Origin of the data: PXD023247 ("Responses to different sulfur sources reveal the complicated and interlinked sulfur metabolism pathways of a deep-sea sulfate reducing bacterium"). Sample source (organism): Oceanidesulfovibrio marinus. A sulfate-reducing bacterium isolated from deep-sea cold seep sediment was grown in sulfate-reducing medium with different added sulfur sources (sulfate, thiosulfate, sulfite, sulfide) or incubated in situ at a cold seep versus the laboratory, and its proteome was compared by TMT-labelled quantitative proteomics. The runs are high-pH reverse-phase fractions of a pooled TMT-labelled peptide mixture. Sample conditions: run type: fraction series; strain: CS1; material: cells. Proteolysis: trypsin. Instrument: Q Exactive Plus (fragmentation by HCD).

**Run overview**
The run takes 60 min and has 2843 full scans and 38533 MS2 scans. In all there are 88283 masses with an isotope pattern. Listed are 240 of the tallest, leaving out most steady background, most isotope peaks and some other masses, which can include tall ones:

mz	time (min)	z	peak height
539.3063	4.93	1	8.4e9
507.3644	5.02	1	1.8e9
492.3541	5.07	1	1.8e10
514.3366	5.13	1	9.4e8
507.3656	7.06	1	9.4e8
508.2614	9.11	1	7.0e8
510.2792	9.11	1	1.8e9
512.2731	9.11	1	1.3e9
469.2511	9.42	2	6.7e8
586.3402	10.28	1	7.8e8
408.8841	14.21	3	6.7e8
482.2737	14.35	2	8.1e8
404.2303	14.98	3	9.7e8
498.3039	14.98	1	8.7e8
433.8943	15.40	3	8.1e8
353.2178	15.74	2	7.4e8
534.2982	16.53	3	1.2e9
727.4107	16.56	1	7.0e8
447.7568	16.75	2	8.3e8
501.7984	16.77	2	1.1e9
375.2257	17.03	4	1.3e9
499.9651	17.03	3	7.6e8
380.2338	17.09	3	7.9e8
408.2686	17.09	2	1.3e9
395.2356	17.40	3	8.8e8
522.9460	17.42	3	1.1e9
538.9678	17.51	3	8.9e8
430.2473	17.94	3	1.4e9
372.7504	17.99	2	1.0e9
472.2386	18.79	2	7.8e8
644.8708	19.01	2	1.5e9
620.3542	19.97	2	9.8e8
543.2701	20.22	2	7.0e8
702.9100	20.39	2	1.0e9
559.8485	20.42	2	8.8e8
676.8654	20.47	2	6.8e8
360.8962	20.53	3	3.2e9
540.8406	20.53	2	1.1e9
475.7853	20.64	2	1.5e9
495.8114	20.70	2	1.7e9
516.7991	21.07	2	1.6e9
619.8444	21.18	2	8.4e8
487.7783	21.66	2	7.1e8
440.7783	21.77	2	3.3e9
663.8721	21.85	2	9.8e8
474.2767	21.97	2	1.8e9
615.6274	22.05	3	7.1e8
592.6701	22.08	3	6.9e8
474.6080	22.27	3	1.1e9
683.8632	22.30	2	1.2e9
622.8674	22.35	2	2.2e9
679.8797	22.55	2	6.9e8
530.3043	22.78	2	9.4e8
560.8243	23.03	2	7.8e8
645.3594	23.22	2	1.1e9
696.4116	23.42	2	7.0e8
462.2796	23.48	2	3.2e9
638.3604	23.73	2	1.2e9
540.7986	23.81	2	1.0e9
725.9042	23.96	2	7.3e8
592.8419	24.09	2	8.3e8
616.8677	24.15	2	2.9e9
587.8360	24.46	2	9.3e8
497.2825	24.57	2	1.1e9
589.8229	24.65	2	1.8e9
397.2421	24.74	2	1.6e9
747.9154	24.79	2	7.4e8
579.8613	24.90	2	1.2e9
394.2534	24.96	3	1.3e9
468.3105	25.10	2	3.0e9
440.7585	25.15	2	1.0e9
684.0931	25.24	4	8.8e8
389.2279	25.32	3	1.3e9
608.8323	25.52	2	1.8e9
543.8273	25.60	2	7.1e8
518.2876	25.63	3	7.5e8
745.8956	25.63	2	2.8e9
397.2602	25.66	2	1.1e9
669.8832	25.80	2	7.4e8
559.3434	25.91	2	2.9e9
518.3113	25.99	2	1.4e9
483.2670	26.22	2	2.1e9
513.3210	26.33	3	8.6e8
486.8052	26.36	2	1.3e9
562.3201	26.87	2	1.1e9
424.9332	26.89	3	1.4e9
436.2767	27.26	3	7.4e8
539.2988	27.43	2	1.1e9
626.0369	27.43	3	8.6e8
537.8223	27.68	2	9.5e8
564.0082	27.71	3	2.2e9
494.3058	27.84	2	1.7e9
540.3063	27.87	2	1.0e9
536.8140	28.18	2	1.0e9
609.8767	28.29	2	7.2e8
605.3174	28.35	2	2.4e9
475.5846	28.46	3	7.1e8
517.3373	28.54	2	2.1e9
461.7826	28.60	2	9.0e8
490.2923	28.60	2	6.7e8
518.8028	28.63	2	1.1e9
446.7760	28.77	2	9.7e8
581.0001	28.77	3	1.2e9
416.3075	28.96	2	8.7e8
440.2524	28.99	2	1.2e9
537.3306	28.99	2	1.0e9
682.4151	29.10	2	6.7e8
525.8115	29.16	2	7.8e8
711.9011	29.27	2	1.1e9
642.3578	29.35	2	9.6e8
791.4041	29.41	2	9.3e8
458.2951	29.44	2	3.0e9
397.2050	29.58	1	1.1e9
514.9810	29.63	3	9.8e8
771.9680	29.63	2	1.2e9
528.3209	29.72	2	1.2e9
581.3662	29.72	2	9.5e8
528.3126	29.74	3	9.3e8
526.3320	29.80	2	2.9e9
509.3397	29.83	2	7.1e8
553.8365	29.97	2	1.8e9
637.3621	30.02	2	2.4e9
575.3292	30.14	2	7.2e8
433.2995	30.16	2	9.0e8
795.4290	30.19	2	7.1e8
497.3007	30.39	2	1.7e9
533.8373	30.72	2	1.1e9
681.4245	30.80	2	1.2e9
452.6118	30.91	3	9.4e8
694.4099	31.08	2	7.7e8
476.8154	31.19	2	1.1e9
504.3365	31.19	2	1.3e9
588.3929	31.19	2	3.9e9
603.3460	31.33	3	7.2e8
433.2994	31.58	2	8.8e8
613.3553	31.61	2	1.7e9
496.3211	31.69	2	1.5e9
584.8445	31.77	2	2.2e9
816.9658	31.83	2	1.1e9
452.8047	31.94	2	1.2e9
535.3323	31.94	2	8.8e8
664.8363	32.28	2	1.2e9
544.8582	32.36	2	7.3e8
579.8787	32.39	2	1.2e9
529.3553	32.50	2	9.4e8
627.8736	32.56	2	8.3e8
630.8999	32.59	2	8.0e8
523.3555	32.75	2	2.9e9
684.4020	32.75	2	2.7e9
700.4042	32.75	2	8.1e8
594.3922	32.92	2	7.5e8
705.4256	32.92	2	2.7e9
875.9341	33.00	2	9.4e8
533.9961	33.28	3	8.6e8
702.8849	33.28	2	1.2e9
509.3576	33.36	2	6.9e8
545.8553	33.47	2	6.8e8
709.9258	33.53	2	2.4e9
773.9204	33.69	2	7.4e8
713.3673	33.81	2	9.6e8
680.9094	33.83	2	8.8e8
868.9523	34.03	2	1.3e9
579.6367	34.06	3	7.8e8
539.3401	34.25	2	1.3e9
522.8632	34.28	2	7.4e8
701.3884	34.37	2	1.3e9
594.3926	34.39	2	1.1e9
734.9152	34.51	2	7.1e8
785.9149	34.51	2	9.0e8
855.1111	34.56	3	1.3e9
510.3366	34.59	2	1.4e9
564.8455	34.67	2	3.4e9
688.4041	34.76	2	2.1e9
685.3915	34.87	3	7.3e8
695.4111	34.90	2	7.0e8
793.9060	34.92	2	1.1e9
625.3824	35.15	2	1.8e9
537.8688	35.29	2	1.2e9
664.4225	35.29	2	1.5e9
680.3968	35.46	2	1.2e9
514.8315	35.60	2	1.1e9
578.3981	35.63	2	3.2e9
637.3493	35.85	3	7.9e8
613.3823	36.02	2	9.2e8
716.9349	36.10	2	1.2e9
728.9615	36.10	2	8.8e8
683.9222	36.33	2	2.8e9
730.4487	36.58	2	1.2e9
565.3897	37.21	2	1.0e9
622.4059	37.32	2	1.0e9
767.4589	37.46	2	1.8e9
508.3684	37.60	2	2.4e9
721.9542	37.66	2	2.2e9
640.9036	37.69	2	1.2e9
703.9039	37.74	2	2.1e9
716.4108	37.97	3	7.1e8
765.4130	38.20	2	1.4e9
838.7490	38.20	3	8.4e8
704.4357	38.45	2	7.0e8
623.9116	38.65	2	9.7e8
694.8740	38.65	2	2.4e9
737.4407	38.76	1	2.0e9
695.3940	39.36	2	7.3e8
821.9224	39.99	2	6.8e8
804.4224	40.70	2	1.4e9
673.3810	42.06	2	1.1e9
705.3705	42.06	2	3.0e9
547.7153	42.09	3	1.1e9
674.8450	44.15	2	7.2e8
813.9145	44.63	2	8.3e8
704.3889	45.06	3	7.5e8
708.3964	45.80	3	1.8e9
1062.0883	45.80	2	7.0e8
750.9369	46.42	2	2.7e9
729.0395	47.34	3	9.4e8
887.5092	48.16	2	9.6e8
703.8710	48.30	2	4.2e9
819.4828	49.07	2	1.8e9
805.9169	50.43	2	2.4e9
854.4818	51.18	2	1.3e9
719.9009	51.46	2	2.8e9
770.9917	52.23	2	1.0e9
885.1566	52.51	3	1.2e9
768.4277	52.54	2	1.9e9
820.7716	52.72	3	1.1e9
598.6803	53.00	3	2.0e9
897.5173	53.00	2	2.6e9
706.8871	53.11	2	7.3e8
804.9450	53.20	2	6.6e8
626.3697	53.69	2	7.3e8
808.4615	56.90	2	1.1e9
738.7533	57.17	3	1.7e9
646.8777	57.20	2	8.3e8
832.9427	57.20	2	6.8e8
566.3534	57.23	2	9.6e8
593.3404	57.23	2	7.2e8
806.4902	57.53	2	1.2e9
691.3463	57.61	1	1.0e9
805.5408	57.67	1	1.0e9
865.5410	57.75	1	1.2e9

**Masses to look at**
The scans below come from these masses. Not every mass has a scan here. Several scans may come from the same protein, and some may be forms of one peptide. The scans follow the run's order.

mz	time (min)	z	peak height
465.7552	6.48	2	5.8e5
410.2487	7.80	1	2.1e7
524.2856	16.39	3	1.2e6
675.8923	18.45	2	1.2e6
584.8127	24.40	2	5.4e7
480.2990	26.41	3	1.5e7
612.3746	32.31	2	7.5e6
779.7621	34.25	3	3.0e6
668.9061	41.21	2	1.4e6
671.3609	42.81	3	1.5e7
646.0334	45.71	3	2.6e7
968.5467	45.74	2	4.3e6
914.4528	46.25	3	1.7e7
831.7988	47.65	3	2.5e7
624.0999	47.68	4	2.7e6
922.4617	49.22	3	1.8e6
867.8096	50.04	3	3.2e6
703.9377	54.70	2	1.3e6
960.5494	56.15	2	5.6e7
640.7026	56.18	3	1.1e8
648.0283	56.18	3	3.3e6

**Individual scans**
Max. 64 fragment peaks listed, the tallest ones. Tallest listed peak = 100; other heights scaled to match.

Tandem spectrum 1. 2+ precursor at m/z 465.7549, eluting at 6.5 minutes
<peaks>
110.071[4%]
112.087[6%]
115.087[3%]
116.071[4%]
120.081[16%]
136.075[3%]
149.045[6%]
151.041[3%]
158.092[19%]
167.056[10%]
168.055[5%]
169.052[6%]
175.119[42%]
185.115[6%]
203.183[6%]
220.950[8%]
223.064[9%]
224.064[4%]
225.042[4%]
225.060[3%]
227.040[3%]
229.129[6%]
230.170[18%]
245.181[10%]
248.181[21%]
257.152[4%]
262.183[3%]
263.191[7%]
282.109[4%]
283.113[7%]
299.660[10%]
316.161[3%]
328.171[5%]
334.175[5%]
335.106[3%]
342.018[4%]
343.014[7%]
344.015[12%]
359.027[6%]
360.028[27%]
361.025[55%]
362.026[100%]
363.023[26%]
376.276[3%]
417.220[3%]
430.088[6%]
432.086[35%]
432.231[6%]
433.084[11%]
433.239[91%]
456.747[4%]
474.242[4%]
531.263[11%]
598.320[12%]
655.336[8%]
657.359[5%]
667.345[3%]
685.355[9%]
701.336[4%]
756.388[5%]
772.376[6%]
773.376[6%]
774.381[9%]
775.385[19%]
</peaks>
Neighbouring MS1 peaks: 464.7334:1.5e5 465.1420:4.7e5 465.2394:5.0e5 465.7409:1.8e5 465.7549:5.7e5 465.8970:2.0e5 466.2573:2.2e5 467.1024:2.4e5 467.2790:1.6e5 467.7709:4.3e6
Leading candidate: no confident match

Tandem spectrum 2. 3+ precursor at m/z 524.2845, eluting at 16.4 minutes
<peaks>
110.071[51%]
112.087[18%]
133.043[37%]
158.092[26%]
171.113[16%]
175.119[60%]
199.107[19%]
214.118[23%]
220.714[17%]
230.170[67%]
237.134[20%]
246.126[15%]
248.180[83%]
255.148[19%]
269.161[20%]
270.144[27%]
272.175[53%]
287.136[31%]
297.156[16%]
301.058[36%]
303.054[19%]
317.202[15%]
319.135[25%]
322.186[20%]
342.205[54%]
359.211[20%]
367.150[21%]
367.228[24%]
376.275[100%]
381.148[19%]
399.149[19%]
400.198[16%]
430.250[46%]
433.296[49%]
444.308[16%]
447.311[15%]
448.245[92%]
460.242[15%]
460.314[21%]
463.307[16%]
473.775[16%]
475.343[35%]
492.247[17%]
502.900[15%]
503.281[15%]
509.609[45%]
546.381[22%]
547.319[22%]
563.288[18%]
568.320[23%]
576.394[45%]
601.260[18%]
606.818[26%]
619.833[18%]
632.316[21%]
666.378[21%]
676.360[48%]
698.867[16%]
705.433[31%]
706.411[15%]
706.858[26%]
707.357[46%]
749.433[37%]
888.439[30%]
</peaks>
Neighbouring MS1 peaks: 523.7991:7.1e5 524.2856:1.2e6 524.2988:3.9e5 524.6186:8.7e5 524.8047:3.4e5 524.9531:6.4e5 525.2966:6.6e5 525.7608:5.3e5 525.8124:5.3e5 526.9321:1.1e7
Leading candidate: [+229.1629]-EAPRPDETLTGR - 99%
Peaks accounted for: {"b6^2+": 448.245, "intact tag": 230.170, "y1": 175.119, "b4^2+": 342.205, "y6": 676.360, "b2": 430.250, "y8": 888.439, "y11^2+": 606.818, "y1-NH3": 158.092, "y5": 547.319, "b4-NH3": 666.378, "b1": 359.211, "immonium R-NH3": 112.087, "b8^2+": 563.288, "b9^2+": 619.833, "b11^2+": 698.867}

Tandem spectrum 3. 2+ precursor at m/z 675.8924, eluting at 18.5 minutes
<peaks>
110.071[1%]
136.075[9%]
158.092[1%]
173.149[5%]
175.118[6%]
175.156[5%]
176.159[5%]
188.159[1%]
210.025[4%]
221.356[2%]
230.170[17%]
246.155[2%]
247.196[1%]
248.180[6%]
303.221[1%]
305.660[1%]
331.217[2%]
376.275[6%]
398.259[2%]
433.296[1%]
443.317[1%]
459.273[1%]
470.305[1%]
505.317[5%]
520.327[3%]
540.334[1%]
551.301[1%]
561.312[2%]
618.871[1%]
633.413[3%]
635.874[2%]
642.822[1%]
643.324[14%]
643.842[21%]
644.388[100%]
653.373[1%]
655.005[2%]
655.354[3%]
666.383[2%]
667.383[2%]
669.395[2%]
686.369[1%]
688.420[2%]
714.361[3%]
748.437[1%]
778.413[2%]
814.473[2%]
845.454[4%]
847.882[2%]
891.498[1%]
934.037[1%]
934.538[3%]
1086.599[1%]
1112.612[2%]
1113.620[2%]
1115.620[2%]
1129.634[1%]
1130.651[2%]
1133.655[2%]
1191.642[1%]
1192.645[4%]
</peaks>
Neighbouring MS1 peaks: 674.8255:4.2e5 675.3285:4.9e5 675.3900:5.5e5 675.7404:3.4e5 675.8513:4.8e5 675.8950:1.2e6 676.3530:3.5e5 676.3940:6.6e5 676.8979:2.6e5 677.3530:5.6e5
Leading candidate: [+229.1629]-TQLSADEK[+229.1629] with an M+1 precursor - 70%
Peaks accounted for: {"intact tag": 230.170, "y1": 376.275, "y2": 505.317, "b6": 845.454, "b1": 331.217, "precursor-H2O^2+": 666.383, "y5": 778.413, "y6": 891.498, "b2": 459.273, "a1": 303.221}

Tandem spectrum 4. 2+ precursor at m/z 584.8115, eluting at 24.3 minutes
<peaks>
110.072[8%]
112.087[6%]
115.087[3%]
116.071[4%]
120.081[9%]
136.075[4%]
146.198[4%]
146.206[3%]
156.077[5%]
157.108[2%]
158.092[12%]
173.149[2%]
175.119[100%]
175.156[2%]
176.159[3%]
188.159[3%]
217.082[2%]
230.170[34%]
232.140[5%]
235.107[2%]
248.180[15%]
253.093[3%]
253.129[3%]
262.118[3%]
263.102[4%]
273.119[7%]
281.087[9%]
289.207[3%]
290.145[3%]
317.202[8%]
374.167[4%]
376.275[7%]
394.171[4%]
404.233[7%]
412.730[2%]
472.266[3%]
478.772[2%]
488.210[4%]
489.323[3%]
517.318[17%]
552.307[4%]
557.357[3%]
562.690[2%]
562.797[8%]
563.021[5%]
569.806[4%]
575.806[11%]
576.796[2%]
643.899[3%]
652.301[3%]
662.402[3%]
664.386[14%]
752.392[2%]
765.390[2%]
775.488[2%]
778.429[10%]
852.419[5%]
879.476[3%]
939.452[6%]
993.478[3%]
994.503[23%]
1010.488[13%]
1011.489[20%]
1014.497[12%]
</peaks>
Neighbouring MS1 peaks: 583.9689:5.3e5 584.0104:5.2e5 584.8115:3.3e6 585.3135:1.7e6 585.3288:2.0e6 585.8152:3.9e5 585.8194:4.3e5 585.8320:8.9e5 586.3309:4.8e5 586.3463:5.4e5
Leading candidate: [+229.1629]-SSLFNTDR - 99%
Peaks accounted for: {"y1": 175.119, "intact tag": 230.170, "b7": 994.503, "b3": 517.318, "b4": 664.386, "y1-NH3": 158.092, "precursor-H2O^2+": 575.806, "b5": 778.429, "immonium F": 120.081, "b1": 317.202, "b2": 404.233, "y2-NH3": 273.119, "immonium R-NH3": 112.087, "y7": 852.419, "y4-NH3": 488.210, "y3-NH3": 374.167, "a1": 289.207, "y2": 290.145, "a3": 489.323, "int. FN": 262.118, "y5": 652.301, "b6": 879.476, "y1-H2O": 157.108, "y6": 765.390, "int. TD": 217.082}

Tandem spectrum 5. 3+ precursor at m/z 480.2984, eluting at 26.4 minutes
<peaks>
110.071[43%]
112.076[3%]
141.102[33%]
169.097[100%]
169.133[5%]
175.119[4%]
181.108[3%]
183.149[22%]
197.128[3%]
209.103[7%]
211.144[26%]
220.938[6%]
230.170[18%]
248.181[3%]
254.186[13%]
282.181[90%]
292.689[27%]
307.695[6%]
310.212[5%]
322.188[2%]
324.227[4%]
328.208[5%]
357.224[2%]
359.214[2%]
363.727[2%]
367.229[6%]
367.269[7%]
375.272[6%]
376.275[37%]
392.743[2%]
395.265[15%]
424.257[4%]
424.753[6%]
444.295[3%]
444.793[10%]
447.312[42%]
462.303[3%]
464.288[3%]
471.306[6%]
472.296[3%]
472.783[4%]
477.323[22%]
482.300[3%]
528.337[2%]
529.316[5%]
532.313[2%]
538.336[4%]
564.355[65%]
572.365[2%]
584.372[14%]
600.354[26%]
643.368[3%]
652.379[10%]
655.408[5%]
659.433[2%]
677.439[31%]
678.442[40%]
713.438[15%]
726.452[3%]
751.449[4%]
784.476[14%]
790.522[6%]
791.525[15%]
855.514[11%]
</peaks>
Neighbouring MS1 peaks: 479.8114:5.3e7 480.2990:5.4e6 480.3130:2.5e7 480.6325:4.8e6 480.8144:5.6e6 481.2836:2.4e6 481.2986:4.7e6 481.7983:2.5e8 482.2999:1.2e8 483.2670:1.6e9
Leading candidate: [+229.1629]-ELGAIAAHAK[+229.1629] - 99%
Peaks accounted for: {"immonium H": 110.071, "y2": 447.312, "y1": 376.275, "y3^2+": 292.689, "b4": 600.354, "intact tag": 230.170, "b5": 713.438, "b6": 784.476, "y3": 584.372, "b7": 855.514, "b3": 529.316, "y4^2+": 328.208, "y4": 655.408, "y5": 726.452, "b2": 472.296, "y5^2+": 363.727, "b9^2+": 532.313, "b1": 359.214}

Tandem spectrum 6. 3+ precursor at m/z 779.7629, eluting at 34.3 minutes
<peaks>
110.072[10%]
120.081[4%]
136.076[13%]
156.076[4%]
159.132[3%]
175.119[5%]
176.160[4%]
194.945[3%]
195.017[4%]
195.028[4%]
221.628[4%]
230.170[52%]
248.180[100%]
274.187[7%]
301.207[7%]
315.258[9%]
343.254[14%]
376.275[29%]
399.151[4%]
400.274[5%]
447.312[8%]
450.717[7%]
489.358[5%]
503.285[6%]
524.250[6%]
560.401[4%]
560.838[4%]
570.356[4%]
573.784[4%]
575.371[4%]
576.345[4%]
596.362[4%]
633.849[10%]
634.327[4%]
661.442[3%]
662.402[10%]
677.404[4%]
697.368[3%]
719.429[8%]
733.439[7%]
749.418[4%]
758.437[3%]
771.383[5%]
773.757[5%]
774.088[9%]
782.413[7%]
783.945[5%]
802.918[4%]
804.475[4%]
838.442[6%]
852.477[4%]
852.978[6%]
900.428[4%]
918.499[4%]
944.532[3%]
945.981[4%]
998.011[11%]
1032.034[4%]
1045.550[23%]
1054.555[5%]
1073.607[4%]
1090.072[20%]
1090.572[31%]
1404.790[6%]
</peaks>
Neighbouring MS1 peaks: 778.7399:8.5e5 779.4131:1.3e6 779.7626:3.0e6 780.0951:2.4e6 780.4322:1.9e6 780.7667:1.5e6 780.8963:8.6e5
Leading candidate: no reliable match

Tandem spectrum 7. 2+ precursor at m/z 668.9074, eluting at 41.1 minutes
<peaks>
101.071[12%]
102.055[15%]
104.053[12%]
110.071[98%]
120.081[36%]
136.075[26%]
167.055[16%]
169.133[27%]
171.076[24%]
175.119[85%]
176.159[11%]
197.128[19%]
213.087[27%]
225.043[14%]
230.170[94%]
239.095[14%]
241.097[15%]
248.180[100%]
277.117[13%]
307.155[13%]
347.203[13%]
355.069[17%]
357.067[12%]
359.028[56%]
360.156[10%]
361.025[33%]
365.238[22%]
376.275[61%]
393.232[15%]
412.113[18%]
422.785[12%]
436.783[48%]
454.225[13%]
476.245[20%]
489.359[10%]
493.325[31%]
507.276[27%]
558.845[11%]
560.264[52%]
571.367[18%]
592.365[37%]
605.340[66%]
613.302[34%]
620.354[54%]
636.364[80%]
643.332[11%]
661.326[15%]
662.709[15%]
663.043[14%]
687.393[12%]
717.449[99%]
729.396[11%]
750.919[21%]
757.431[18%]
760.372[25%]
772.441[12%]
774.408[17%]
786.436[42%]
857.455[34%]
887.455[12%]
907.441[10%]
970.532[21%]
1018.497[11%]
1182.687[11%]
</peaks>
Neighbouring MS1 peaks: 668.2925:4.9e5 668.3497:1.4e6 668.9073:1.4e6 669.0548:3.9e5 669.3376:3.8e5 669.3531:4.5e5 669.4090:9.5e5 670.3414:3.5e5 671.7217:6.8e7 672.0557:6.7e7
Leading candidate: [+229.1629]-YGGIPPFK[+229.1629] - 50%
Peaks accounted for: {"y4": 717.449, "intact tag": 230.170, "y1": 376.275, "b4": 620.354, "a4": 592.365, "immonium F": 120.081, "b3": 507.276, "immonium Y": 136.075, "a1": 365.238, "b1": 393.232}

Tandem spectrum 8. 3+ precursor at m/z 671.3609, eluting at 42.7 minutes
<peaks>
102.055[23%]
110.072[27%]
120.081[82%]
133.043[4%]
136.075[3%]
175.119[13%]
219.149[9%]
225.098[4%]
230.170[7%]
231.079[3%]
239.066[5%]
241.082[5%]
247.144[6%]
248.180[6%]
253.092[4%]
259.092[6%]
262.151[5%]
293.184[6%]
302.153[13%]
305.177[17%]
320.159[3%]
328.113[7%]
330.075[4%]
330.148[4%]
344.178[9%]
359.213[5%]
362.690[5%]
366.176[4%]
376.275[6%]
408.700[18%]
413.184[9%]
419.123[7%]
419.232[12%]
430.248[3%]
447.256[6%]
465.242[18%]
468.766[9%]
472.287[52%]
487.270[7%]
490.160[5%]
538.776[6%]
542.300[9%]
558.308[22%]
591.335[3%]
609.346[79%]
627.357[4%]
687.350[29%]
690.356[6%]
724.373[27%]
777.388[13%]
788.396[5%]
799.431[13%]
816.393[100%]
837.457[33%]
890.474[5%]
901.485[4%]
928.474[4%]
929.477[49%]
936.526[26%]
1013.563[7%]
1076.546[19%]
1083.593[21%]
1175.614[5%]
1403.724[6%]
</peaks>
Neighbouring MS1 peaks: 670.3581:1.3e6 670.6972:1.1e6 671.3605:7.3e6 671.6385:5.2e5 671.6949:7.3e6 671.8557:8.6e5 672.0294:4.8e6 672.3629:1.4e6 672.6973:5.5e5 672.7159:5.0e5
Leading candidate: [+229.1629]-EAGAEEIFVLDHPLSR - 99%
Peaks accounted for: {"b6": 816.393, "immonium F": 120.081, "y5": 609.346, "y4": 472.287, "b7": 929.477, "y7": 837.457, "b5": 687.350, "immonium H": 110.072, "y6": 724.373, "y8": 936.526, "immonium E": 102.055, "b4": 558.308, "y9": 1083.593, "b8": 1076.546, "int. VLDH": 465.242, "y5^2+": 305.177, "y1": 175.119, "y7^2+": 419.232, "int. FV-CO": 219.149, "y8^2+": 468.766, "y9^2+": 542.300, "b3": 487.270, "intact tag": 230.170, "int. FV": 247.144, "int. EE": 259.092, "b11": 1403.724, "y6^2+": 362.690, "a6": 788.396, "b9": 1175.614, "int. EE-H2O": 241.082, "b1": 359.213, "y2": 262.151, "int. DH": 253.092, "a7": 901.485, "int. LDH": 366.176, "int. DH-CO": 225.098, "b2": 430.248, "y5-H2O": 591.335}

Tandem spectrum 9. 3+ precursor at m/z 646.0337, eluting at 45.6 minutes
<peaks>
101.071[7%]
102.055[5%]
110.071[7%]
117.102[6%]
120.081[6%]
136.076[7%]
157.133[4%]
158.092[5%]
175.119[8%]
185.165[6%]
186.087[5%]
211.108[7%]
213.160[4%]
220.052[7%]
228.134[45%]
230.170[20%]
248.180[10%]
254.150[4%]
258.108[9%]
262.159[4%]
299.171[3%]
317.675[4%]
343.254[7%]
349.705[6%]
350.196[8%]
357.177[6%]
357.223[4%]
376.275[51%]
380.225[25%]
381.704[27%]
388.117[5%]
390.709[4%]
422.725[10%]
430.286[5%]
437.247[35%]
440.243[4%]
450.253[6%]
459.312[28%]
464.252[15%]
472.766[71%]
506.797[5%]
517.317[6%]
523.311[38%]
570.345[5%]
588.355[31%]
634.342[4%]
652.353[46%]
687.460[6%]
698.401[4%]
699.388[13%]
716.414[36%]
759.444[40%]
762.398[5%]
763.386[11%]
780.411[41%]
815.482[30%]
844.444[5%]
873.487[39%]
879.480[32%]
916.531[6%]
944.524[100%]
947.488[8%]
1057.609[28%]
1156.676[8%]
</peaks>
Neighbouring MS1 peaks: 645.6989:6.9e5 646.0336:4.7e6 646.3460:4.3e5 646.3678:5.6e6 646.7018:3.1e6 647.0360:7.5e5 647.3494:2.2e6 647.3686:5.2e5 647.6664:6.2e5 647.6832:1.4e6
Leading candidate: [+229.1629]-LSSELNAIVQEM[+15.9949]K[+229.1629] - 99%
Peaks accounted for: {"b7": 944.524, "y1": 376.275, "y3": 652.353, "int. LN": 228.134, "y4": 780.411, "b5": 759.444, "b6": 873.487, "y2": 523.311, "y4-CH4SO": 716.414, "y5": 879.480, "y3-CH4SO": 588.355, "y5-CH4SO": 815.482, "b8": 1057.609, "y2-CH4SO": 459.312, "y4-H2O^2+": 381.704, "intact tag": 230.170, "y4-NH3": 763.386, "int. QE": 258.108, "b9": 1156.676, "b1": 343.254, "immonium Q": 101.071, "b3": 517.317, "a7": 916.531, "int. IV-CO": 185.165, "int. ELN": 357.177, "b2": 430.286, "int. NA": 186.087, "int. NA-CO": 158.092, "y4-H2O": 762.398, "immonium E": 102.055, "y3-H2O": 634.342, "y2^2+": 262.159, "y4^2+": 390.709, "y5^2+": 440.243, "y3-H2O^2+": 317.675, "int. IV": 213.160, "int. LNA": 299.171}

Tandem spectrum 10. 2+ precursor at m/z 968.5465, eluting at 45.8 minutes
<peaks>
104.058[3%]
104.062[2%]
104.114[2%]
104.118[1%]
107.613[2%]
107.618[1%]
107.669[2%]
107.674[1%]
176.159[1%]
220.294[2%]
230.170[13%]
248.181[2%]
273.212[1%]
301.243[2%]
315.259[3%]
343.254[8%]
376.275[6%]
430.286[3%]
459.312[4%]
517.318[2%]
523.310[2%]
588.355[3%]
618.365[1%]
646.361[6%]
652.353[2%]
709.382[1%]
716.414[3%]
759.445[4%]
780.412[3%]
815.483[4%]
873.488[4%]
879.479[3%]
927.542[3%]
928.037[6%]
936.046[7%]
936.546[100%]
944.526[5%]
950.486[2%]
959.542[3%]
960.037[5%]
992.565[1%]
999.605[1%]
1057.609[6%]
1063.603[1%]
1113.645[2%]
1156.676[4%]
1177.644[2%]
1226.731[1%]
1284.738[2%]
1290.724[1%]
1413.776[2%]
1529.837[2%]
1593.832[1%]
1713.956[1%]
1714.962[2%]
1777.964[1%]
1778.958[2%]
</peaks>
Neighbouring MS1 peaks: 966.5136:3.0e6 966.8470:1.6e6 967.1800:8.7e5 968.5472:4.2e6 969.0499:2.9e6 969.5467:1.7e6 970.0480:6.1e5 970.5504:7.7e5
Same neutral mass as scan 9, in a different charge state and at about the same time. Shared peaks include scan 9's b7, b8, b9, y1, y2, y3, y4 and y5.
Leading candidate: [+229.1629]-LSSELNAIVQEM[+15.9949]K[+229.1629] - 99%
Peaks accounted for: {"precursor-CH4SO^2+": 936.546, "intact tag": 230.170, "b1": 343.254, "b8": 1057.609, "b4": 646.361, "y1": 376.275, "precursor-NH3^2+": 960.037, "b7": 944.526, "b5": 759.445, "b9": 1156.676, "y5-CH4SO": 815.483, "b6": 873.488, "y2-CH4SO": 459.312, "y5": 879.479, "precursor-H2O^2+": 959.542, "a1": 315.259, "y4-CH4SO": 716.414, "y4": 780.412, "b2": 430.286, "y3-CH4SO": 588.355, "y2": 523.310, "y3": 652.353, "b3": 517.318, "y12-CH4SO": 1529.837, "y8-CH4SO": 1113.645, "b11": 1413.776, "y8": 1177.644, "b10": 1284.738, "y6": 992.565, "y9-CH4SO": 1226.731, "y7": 1063.603, "y12": 1593.832, "y7-CH4SO": 999.605, "y9": 1290.724, "a4": 618.365}

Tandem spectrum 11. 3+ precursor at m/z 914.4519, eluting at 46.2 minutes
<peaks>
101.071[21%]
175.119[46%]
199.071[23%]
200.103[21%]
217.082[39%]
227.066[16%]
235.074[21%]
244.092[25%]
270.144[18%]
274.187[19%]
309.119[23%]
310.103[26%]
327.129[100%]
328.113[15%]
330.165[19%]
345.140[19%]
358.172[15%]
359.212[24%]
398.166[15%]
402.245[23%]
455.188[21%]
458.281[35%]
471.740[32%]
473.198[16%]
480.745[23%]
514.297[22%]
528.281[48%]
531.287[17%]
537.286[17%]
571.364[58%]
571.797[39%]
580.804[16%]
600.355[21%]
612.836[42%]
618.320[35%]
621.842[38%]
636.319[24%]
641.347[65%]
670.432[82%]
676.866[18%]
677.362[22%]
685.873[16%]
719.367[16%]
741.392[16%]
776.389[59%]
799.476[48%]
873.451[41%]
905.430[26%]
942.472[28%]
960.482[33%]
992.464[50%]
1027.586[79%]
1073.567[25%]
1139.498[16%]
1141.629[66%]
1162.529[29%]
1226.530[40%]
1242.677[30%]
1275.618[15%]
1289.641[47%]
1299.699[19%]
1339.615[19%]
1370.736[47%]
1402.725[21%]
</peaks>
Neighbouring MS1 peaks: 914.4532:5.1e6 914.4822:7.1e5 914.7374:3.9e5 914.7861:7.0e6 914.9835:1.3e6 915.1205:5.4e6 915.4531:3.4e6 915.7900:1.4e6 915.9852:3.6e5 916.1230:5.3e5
Leading candidate: [+229.1629]-LAGESGESLSEILSM[+15.9949]SEGTSEQVR - 99%
Peaks accounted for: {"int. SEQ-H2O": 327.129, "y7": 776.389, "y9": 992.464, "b11": 1289.641, "y1": 175.119, "b7": 873.451, "y11": 1226.530, "y5": 618.320, "b8": 960.482, "y11-CH4SO": 1162.529, "b8-H2O": 942.472, "y8": 905.430, "b9": 1073.567, "y3": 402.245, "immonium Q": 101.071, "b12": 1402.725, "b4": 600.355, "int. SEQ": 345.140, "y12": 1339.615, "int. ESL": 330.165, "y2": 274.187, "y4": 531.287, "y10": 1139.498, "y6": 719.367, "y12-CH4SO": 1275.618}

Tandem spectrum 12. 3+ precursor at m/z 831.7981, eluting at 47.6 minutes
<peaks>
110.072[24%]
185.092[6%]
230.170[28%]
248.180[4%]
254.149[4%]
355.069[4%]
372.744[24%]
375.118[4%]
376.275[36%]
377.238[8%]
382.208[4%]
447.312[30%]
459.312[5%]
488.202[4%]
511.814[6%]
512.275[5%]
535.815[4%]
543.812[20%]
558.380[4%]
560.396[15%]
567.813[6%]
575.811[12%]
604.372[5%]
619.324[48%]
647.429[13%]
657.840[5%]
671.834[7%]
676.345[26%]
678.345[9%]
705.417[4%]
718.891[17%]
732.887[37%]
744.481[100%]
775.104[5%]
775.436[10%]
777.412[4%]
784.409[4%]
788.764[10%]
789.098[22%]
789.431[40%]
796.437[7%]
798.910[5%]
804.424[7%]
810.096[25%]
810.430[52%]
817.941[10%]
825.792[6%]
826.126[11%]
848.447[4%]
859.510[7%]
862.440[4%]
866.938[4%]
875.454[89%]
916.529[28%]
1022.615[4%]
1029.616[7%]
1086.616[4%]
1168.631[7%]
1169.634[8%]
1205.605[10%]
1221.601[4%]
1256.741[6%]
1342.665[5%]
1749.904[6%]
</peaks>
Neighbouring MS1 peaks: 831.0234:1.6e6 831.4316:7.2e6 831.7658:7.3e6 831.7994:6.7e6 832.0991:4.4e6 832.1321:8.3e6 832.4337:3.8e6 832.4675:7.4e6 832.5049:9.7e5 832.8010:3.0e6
Leading candidate: [+229.1629]-YFRPTEVDNLLGDPSLAK[+229.1629] - 99%
Peaks accounted for: {"y5": 744.481, "b13^2+": 875.454, "b8^2+": 619.324, "b11^2+": 789.431, "b10^2+": 732.887, "y1": 376.275, "y2": 447.312, "y7": 916.529, "intact tag": 230.170, "b9^2+": 676.345, "y5^2+": 372.744, "y3": 560.396, "y4": 647.429, "precursor-NH3^3+": 826.126, "b12^2+": 817.941, "y8": 1029.616, "y6": 859.510, "precursor-H2O^3+": 825.792, "b13": 1749.904, "int. PS": 185.092, "y10": 1256.741, "b6^2+": 512.275, "b13-NH3^2+": 866.938}
Likely interfering peptide: [+229.1629]-FWDVALEDHPGVQM[+15.9949]VM[+15.9949]K[+229.1629], charge 3, m/z 831.43; its peaks: b3 678.345, b4 777.412, b5 848.447, b8 1205.605, b9 1342.665

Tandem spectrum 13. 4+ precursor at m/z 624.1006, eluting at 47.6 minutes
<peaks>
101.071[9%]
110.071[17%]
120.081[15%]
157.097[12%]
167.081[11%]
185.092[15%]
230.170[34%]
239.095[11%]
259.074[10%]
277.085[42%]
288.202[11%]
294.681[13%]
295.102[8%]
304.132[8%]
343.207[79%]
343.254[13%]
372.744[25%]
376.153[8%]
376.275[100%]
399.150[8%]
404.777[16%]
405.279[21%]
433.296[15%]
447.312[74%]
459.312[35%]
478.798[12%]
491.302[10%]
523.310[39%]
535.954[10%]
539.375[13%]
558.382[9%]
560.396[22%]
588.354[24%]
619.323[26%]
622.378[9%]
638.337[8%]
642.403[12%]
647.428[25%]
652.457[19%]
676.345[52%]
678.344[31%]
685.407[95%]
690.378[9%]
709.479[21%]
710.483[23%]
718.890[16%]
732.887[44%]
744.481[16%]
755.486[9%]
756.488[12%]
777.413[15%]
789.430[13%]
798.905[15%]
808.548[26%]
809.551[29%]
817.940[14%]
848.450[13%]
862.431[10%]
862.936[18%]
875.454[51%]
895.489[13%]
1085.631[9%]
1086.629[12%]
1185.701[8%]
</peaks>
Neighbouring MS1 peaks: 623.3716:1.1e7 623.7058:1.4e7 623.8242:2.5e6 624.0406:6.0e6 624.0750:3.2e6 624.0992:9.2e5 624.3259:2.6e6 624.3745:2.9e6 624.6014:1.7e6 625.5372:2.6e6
The same neutral mass as scan 12, in a different charge state and at about the same time. Recurring here: scan 12's b12^2+, b13^2+, y1, y2, y3, y4, y5 and y5^2+.
Leading candidate: [+229.1629]-YFRPTEVDNLLGDPSLAK[+229.1629] - 99%
Peaks accounted for: {"y1": 376.275, "y2": 447.312, "b9^2+": 676.345, "b13^2+": 875.454, "b10^2+": 732.887, "intact tag": 230.170, "b8^2+": 619.323, "y5^2+": 372.744, "y4": 647.428, "y3": 560.396, "y5": 744.481, "immonium F": 120.081, "b12^2+": 817.940, "b11^2+": 789.430}
Likely interfering peptide: [+229.1629]-LPVIGVM[+15.9949]EVPPDK[+229.1629], charge 3, m/z 623.37; its peaks: y2 491.302, b3 539.375, y3 588.354, b4 652.457, y4 685.407, b5 709.479, b6 808.548

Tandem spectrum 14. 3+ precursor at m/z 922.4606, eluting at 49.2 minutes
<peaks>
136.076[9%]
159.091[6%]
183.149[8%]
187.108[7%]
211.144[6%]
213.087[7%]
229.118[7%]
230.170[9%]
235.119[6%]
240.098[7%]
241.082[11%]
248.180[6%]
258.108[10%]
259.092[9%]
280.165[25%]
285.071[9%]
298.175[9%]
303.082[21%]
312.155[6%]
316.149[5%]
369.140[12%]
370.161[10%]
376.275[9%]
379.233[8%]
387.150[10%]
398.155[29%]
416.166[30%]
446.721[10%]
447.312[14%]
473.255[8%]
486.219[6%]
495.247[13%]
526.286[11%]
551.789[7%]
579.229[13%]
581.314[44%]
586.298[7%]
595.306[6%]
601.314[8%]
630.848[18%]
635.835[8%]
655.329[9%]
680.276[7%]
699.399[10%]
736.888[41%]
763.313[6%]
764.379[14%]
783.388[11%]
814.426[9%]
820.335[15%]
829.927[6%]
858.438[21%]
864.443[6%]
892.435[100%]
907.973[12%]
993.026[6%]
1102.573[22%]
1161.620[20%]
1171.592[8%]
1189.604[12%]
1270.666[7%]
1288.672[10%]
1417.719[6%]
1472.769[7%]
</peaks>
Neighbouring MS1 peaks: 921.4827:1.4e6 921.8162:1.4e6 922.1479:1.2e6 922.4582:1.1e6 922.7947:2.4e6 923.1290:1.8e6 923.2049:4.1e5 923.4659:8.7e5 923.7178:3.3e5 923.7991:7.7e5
Leading candidate: not identified

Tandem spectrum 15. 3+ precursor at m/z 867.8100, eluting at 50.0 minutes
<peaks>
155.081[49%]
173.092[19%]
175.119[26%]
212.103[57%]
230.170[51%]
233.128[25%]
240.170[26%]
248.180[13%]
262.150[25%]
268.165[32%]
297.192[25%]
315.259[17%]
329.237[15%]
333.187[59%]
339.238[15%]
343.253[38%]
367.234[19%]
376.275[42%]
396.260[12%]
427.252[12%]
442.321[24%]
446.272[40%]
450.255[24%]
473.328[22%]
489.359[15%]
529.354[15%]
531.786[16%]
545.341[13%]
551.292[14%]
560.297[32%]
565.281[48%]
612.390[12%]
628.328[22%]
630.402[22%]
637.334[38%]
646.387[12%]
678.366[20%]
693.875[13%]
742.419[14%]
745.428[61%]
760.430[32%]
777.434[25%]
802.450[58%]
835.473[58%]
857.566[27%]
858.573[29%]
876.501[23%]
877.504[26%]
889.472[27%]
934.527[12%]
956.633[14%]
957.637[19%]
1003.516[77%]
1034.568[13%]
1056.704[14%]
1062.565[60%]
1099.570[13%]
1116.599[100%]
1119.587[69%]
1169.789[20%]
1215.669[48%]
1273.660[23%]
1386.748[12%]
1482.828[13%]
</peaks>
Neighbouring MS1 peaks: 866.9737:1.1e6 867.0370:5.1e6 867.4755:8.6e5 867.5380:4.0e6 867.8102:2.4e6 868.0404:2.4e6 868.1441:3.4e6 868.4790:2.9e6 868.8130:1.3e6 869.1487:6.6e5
Leading candidate: [+229.1629]-VLSTN[+0.9840]GPYGPGLVLNENTVIASR - 99%
Peaks accounted for: {"y10": 1116.599, "y9": 1003.516, "b9": 1119.587, "b5": 745.428, "b8": 1062.565, "y3": 333.187, "b6": 802.450, "int. GPG": 212.103, "intact tag": 230.170, "int. GP": 155.081, "y11": 1215.669, "y4": 446.272, "int. PGL": 268.165, "y7": 760.430, "y8": 889.472, "y1": 175.119, "y2": 262.150, "b2": 442.321, "b11": 1273.660, "b4": 630.402, "int. PGLV": 367.234, "b1": 329.237, "b3": 529.354, "y7-H2O": 742.419, "a8": 1034.568, "y5": 545.341, "y14": 1482.828, "y10-NH3": 1099.570, "b4-H2O": 612.390, "b12": 1386.748, "y6": 646.387}

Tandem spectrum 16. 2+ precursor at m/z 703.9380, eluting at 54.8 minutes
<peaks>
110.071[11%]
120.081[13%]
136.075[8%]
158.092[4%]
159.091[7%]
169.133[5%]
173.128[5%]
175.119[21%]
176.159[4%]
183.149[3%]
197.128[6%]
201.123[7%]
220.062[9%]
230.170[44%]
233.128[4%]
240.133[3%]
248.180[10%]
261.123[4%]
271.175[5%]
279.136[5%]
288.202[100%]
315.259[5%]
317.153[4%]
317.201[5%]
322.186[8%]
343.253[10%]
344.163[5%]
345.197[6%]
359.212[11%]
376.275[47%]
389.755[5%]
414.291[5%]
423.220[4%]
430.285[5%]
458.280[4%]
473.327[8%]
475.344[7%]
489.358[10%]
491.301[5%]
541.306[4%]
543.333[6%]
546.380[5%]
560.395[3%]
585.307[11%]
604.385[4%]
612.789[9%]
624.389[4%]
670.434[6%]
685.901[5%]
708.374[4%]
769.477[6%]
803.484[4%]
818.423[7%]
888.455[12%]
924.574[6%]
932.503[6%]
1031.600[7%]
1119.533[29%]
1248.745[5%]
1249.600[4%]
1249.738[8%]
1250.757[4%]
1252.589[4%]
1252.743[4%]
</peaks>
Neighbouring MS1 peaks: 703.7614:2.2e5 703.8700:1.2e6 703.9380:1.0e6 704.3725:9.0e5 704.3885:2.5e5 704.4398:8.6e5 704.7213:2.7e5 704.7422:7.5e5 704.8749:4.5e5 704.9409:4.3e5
Leading candidate: [+229.1629]-LAEFLLDK[+229.1629] - 98%
Peaks accounted for: {"y1": 376.275, "intact tag": 230.170, "immonium F": 120.081, "b1": 343.253, "b7": 1031.600, "b3": 543.333, "y2": 491.301, "a1": 315.259, "b2": 414.291, "y3": 604.385, "b5": 803.484}

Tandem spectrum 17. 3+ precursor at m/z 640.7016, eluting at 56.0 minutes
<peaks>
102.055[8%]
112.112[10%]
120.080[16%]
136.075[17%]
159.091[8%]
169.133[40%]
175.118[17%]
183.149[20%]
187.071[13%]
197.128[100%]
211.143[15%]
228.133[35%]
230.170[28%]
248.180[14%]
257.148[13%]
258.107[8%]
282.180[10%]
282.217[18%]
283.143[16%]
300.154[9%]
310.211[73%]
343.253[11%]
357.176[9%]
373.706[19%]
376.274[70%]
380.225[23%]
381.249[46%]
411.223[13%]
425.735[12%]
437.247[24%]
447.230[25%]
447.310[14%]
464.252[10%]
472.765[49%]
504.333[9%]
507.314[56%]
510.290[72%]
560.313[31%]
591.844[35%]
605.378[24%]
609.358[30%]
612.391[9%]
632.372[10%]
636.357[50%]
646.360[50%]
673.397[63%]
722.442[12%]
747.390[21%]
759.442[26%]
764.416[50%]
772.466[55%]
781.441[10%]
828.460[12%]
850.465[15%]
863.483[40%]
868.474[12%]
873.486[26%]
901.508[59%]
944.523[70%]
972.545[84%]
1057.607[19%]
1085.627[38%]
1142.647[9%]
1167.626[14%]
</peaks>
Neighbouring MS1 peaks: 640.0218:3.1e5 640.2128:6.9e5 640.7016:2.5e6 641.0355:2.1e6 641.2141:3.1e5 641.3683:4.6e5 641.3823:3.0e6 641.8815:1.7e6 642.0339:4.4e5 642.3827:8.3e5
Relative to scan 10, the neutral mass is about 16.00 Da lighter. Recurring here: that scan's b1, b4, b5, b6, b7, b8 and y1. Shifted by that mass: that scan's y2 to 507.314, y3 to 636.357, y4 to 764.416, y5 to 863.483.
Leading candidate: [+229.1629]-LSSELNAIVQEMK[+229.1629] - 99%
Peaks accounted for: {"y1": 376.274, "b7": 944.523, "y2": 507.314, "y4": 764.416, "y3": 636.357, "b4": 646.360, "y5": 863.483, "intact tag": 230.170, "b6": 873.486, "b5": 759.442, "y4-NH3": 747.390, "y4-H2O^2+": 373.706, "b8": 1057.607, "b1": 343.253, "int. ELN": 357.176, "immonium E": 102.055}

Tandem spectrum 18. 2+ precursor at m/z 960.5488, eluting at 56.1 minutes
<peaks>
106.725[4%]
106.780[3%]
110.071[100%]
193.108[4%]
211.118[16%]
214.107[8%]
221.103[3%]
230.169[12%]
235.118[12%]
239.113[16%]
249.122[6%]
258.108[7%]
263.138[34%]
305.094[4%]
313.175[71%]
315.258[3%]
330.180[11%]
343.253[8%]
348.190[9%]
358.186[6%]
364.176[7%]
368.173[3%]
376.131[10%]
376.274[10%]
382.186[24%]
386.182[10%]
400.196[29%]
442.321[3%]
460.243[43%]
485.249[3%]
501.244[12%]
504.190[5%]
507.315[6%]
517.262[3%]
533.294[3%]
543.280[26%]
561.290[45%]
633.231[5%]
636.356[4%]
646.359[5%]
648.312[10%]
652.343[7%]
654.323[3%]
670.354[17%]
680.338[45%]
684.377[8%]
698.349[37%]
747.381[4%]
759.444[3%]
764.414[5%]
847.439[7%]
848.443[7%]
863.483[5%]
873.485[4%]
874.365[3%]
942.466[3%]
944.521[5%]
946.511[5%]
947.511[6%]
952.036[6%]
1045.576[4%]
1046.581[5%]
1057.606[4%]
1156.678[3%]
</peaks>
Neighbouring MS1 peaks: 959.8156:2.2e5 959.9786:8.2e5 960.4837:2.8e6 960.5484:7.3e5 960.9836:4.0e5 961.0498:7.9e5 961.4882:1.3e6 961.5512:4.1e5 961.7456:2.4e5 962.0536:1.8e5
The same neutral mass as scan 17, at another charge and at about the same time. The peaks in common include scan 17's b6, b7, b8, y1, y2, y3, y4 and y5.
Leading candidate: [+229.1629]-LSSELNAIVQEMK[+229.1629] - 90%
Peaks accounted for: {"intact tag": 230.169, "y1": 376.274, "b1": 343.253, "y2": 507.315, "precursor-NH3^2+": 952.036, "y5": 863.483, "b4": 646.359, "b7": 944.521, "y4": 764.414, "b8": 1057.606, "y4-NH3": 747.381, "y3": 636.356, "b6": 873.485, "b5": 759.444, "b9": 1156.678, "a1": 315.258}

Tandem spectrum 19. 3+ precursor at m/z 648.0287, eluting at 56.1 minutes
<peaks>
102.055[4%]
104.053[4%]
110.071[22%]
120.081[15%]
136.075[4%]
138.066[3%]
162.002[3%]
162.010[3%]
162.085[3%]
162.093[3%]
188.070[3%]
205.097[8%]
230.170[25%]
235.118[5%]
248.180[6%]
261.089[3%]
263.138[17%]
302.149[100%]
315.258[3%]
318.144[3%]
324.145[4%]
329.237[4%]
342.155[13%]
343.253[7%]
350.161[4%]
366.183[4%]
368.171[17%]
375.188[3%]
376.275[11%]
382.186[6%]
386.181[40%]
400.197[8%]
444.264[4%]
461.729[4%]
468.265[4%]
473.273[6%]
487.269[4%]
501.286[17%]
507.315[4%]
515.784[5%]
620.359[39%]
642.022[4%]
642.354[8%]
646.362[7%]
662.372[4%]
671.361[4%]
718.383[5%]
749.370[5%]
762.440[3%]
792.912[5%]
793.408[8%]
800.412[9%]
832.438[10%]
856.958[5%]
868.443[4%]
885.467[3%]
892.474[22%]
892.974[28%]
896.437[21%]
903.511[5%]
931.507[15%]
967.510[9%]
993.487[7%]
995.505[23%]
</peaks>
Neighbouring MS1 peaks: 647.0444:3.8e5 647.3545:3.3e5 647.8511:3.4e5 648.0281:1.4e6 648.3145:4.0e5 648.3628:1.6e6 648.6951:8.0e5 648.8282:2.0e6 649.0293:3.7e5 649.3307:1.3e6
Leading candidate: unknown

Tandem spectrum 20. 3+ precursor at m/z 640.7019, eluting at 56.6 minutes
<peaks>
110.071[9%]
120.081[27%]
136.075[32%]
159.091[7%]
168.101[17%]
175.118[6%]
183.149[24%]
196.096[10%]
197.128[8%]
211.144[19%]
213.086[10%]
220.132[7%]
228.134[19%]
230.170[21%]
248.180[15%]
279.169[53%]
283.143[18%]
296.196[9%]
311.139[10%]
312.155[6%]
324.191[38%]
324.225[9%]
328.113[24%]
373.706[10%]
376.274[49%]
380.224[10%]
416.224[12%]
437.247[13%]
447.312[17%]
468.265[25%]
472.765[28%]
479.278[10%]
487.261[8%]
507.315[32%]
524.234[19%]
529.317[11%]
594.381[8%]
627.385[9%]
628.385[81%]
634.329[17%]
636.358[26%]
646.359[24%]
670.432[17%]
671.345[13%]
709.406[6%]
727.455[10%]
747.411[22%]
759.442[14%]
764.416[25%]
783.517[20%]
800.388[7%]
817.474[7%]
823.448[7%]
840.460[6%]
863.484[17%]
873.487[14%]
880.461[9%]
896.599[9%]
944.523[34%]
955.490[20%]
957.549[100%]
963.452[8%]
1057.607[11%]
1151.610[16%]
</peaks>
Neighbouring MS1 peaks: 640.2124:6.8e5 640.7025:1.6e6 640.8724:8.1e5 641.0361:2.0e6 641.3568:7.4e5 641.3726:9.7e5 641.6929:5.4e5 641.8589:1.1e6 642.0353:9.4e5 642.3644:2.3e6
Same neutral mass as scan 18, in a different charge state. Recurring here: that scan's b6, b7, b8, y1, y2, y3, y4 and y5.
Leading candidate: [+229.1629]-LSSELNAIVQEMK[+229.1629] - 99%
Peaks accounted for: {"y1": 376.274, "b7": 944.523, "y2": 507.315, "y3": 636.358, "y4": 764.416, "b4": 646.359, "intact tag": 230.170, "y5": 863.484, "b6": 873.487, "b5": 759.442, "b8": 1057.607, "y4-H2O^2+": 373.706}

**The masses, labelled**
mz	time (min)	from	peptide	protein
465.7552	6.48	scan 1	unknown	-
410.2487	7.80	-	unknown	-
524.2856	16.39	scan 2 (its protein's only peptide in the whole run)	[+229.1629]-EAPRPDETLTGR	Uncharacterized protein (A0A6P1ZKJ1) (rests on one peptide)
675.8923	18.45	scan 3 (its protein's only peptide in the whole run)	[+229.1629]-TQLSADEK[+229.1629] with an M+1 precursor (uncertain)	DUF1722 domain-containing protein (A0A6P1ZGQ4), if the peptide is right (rests on one peptide)
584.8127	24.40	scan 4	[+229.1629]-SSLFNTDR	gmd
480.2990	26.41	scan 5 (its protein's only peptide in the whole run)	[+229.1629]-ELGAIAAHAK[+229.1629]	DUF1722 domain-containing protein (A0A6P1ZGQ4) (rests on one peptide)
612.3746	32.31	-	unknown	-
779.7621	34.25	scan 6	unknown	-
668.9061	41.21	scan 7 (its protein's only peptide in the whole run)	[+229.1629]-YGGIPPFK[+229.1629] (uncertain)	Lytic transglycosylase domain-containing protein (A0ABX6ND09), if the peptide is right (rests on one peptide)
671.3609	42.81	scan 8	[+229.1629]-EAGAEEIFVLDHPLSR	DUF362 domain-containing protein (A0ABX6NIU5)
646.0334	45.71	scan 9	[+229.1629]-LSSELNAIVQEM[+15.9949]K[+229.1629]	HAMP domain-containing protein (A0ABX6NLB8)
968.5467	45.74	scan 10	[+229.1629]-LSSELNAIVQEM[+15.9949]K[+229.1629]	HAMP domain-containing protein (A0ABX6NLB8)
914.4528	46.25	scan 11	[+229.1629]-LAGESGESLSEILSM[+15.9949]SEGTSEQVR	HAMP domain-containing protein (A0ABX6NLB8)
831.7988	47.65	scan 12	[+229.1629]-YFRPTEVDNLLGDPSLAK[+229.1629]	gmd
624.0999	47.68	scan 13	[+229.1629]-YFRPTEVDNLLGDPSLAK[+229.1629]	gmd
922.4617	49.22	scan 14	unknown	-
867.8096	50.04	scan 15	[+229.1629]-VLSTN[+0.9840]GPYGPGLVLNENTVIASR	DUF362 domain-containing protein (A0ABX6NIU5)
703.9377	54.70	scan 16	[+229.1629]-LAEFLLDK[+229.1629]	gmd
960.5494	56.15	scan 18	[+229.1629]-LSSELNAIVQEMK[+229.1629]	HAMP domain-containing protein (A0ABX6NLB8)
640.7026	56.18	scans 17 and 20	[+229.1629]-LSSELNAIVQEMK[+229.1629]	HAMP domain-containing protein (A0ABX6NLB8)
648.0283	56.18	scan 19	unknown	-

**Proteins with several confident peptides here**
- Scans 4, 12, 13 and 16: 3 peptides of GDP-mannose 4,6-dehydratase (gmd, A0ABX6NAJ8). These scans cover residues 17-24, 35-42 and 320-337 of its 381 residues.
- Scans 8 and 15: 2 peptides of DUF362 domain-containing protein (E8L03_17335, A0ABX6NIU5). These scans cover residues 106-121 and 238-260 of its 311 residues.
- Scans 9, 10, 11, 17, 18 and 20: 2 peptides of HAMP domain-containing protein (E8L03_19785, A0ABX6NLB8). These scans cover residues 634-657 and 704-716 of its 717 residues.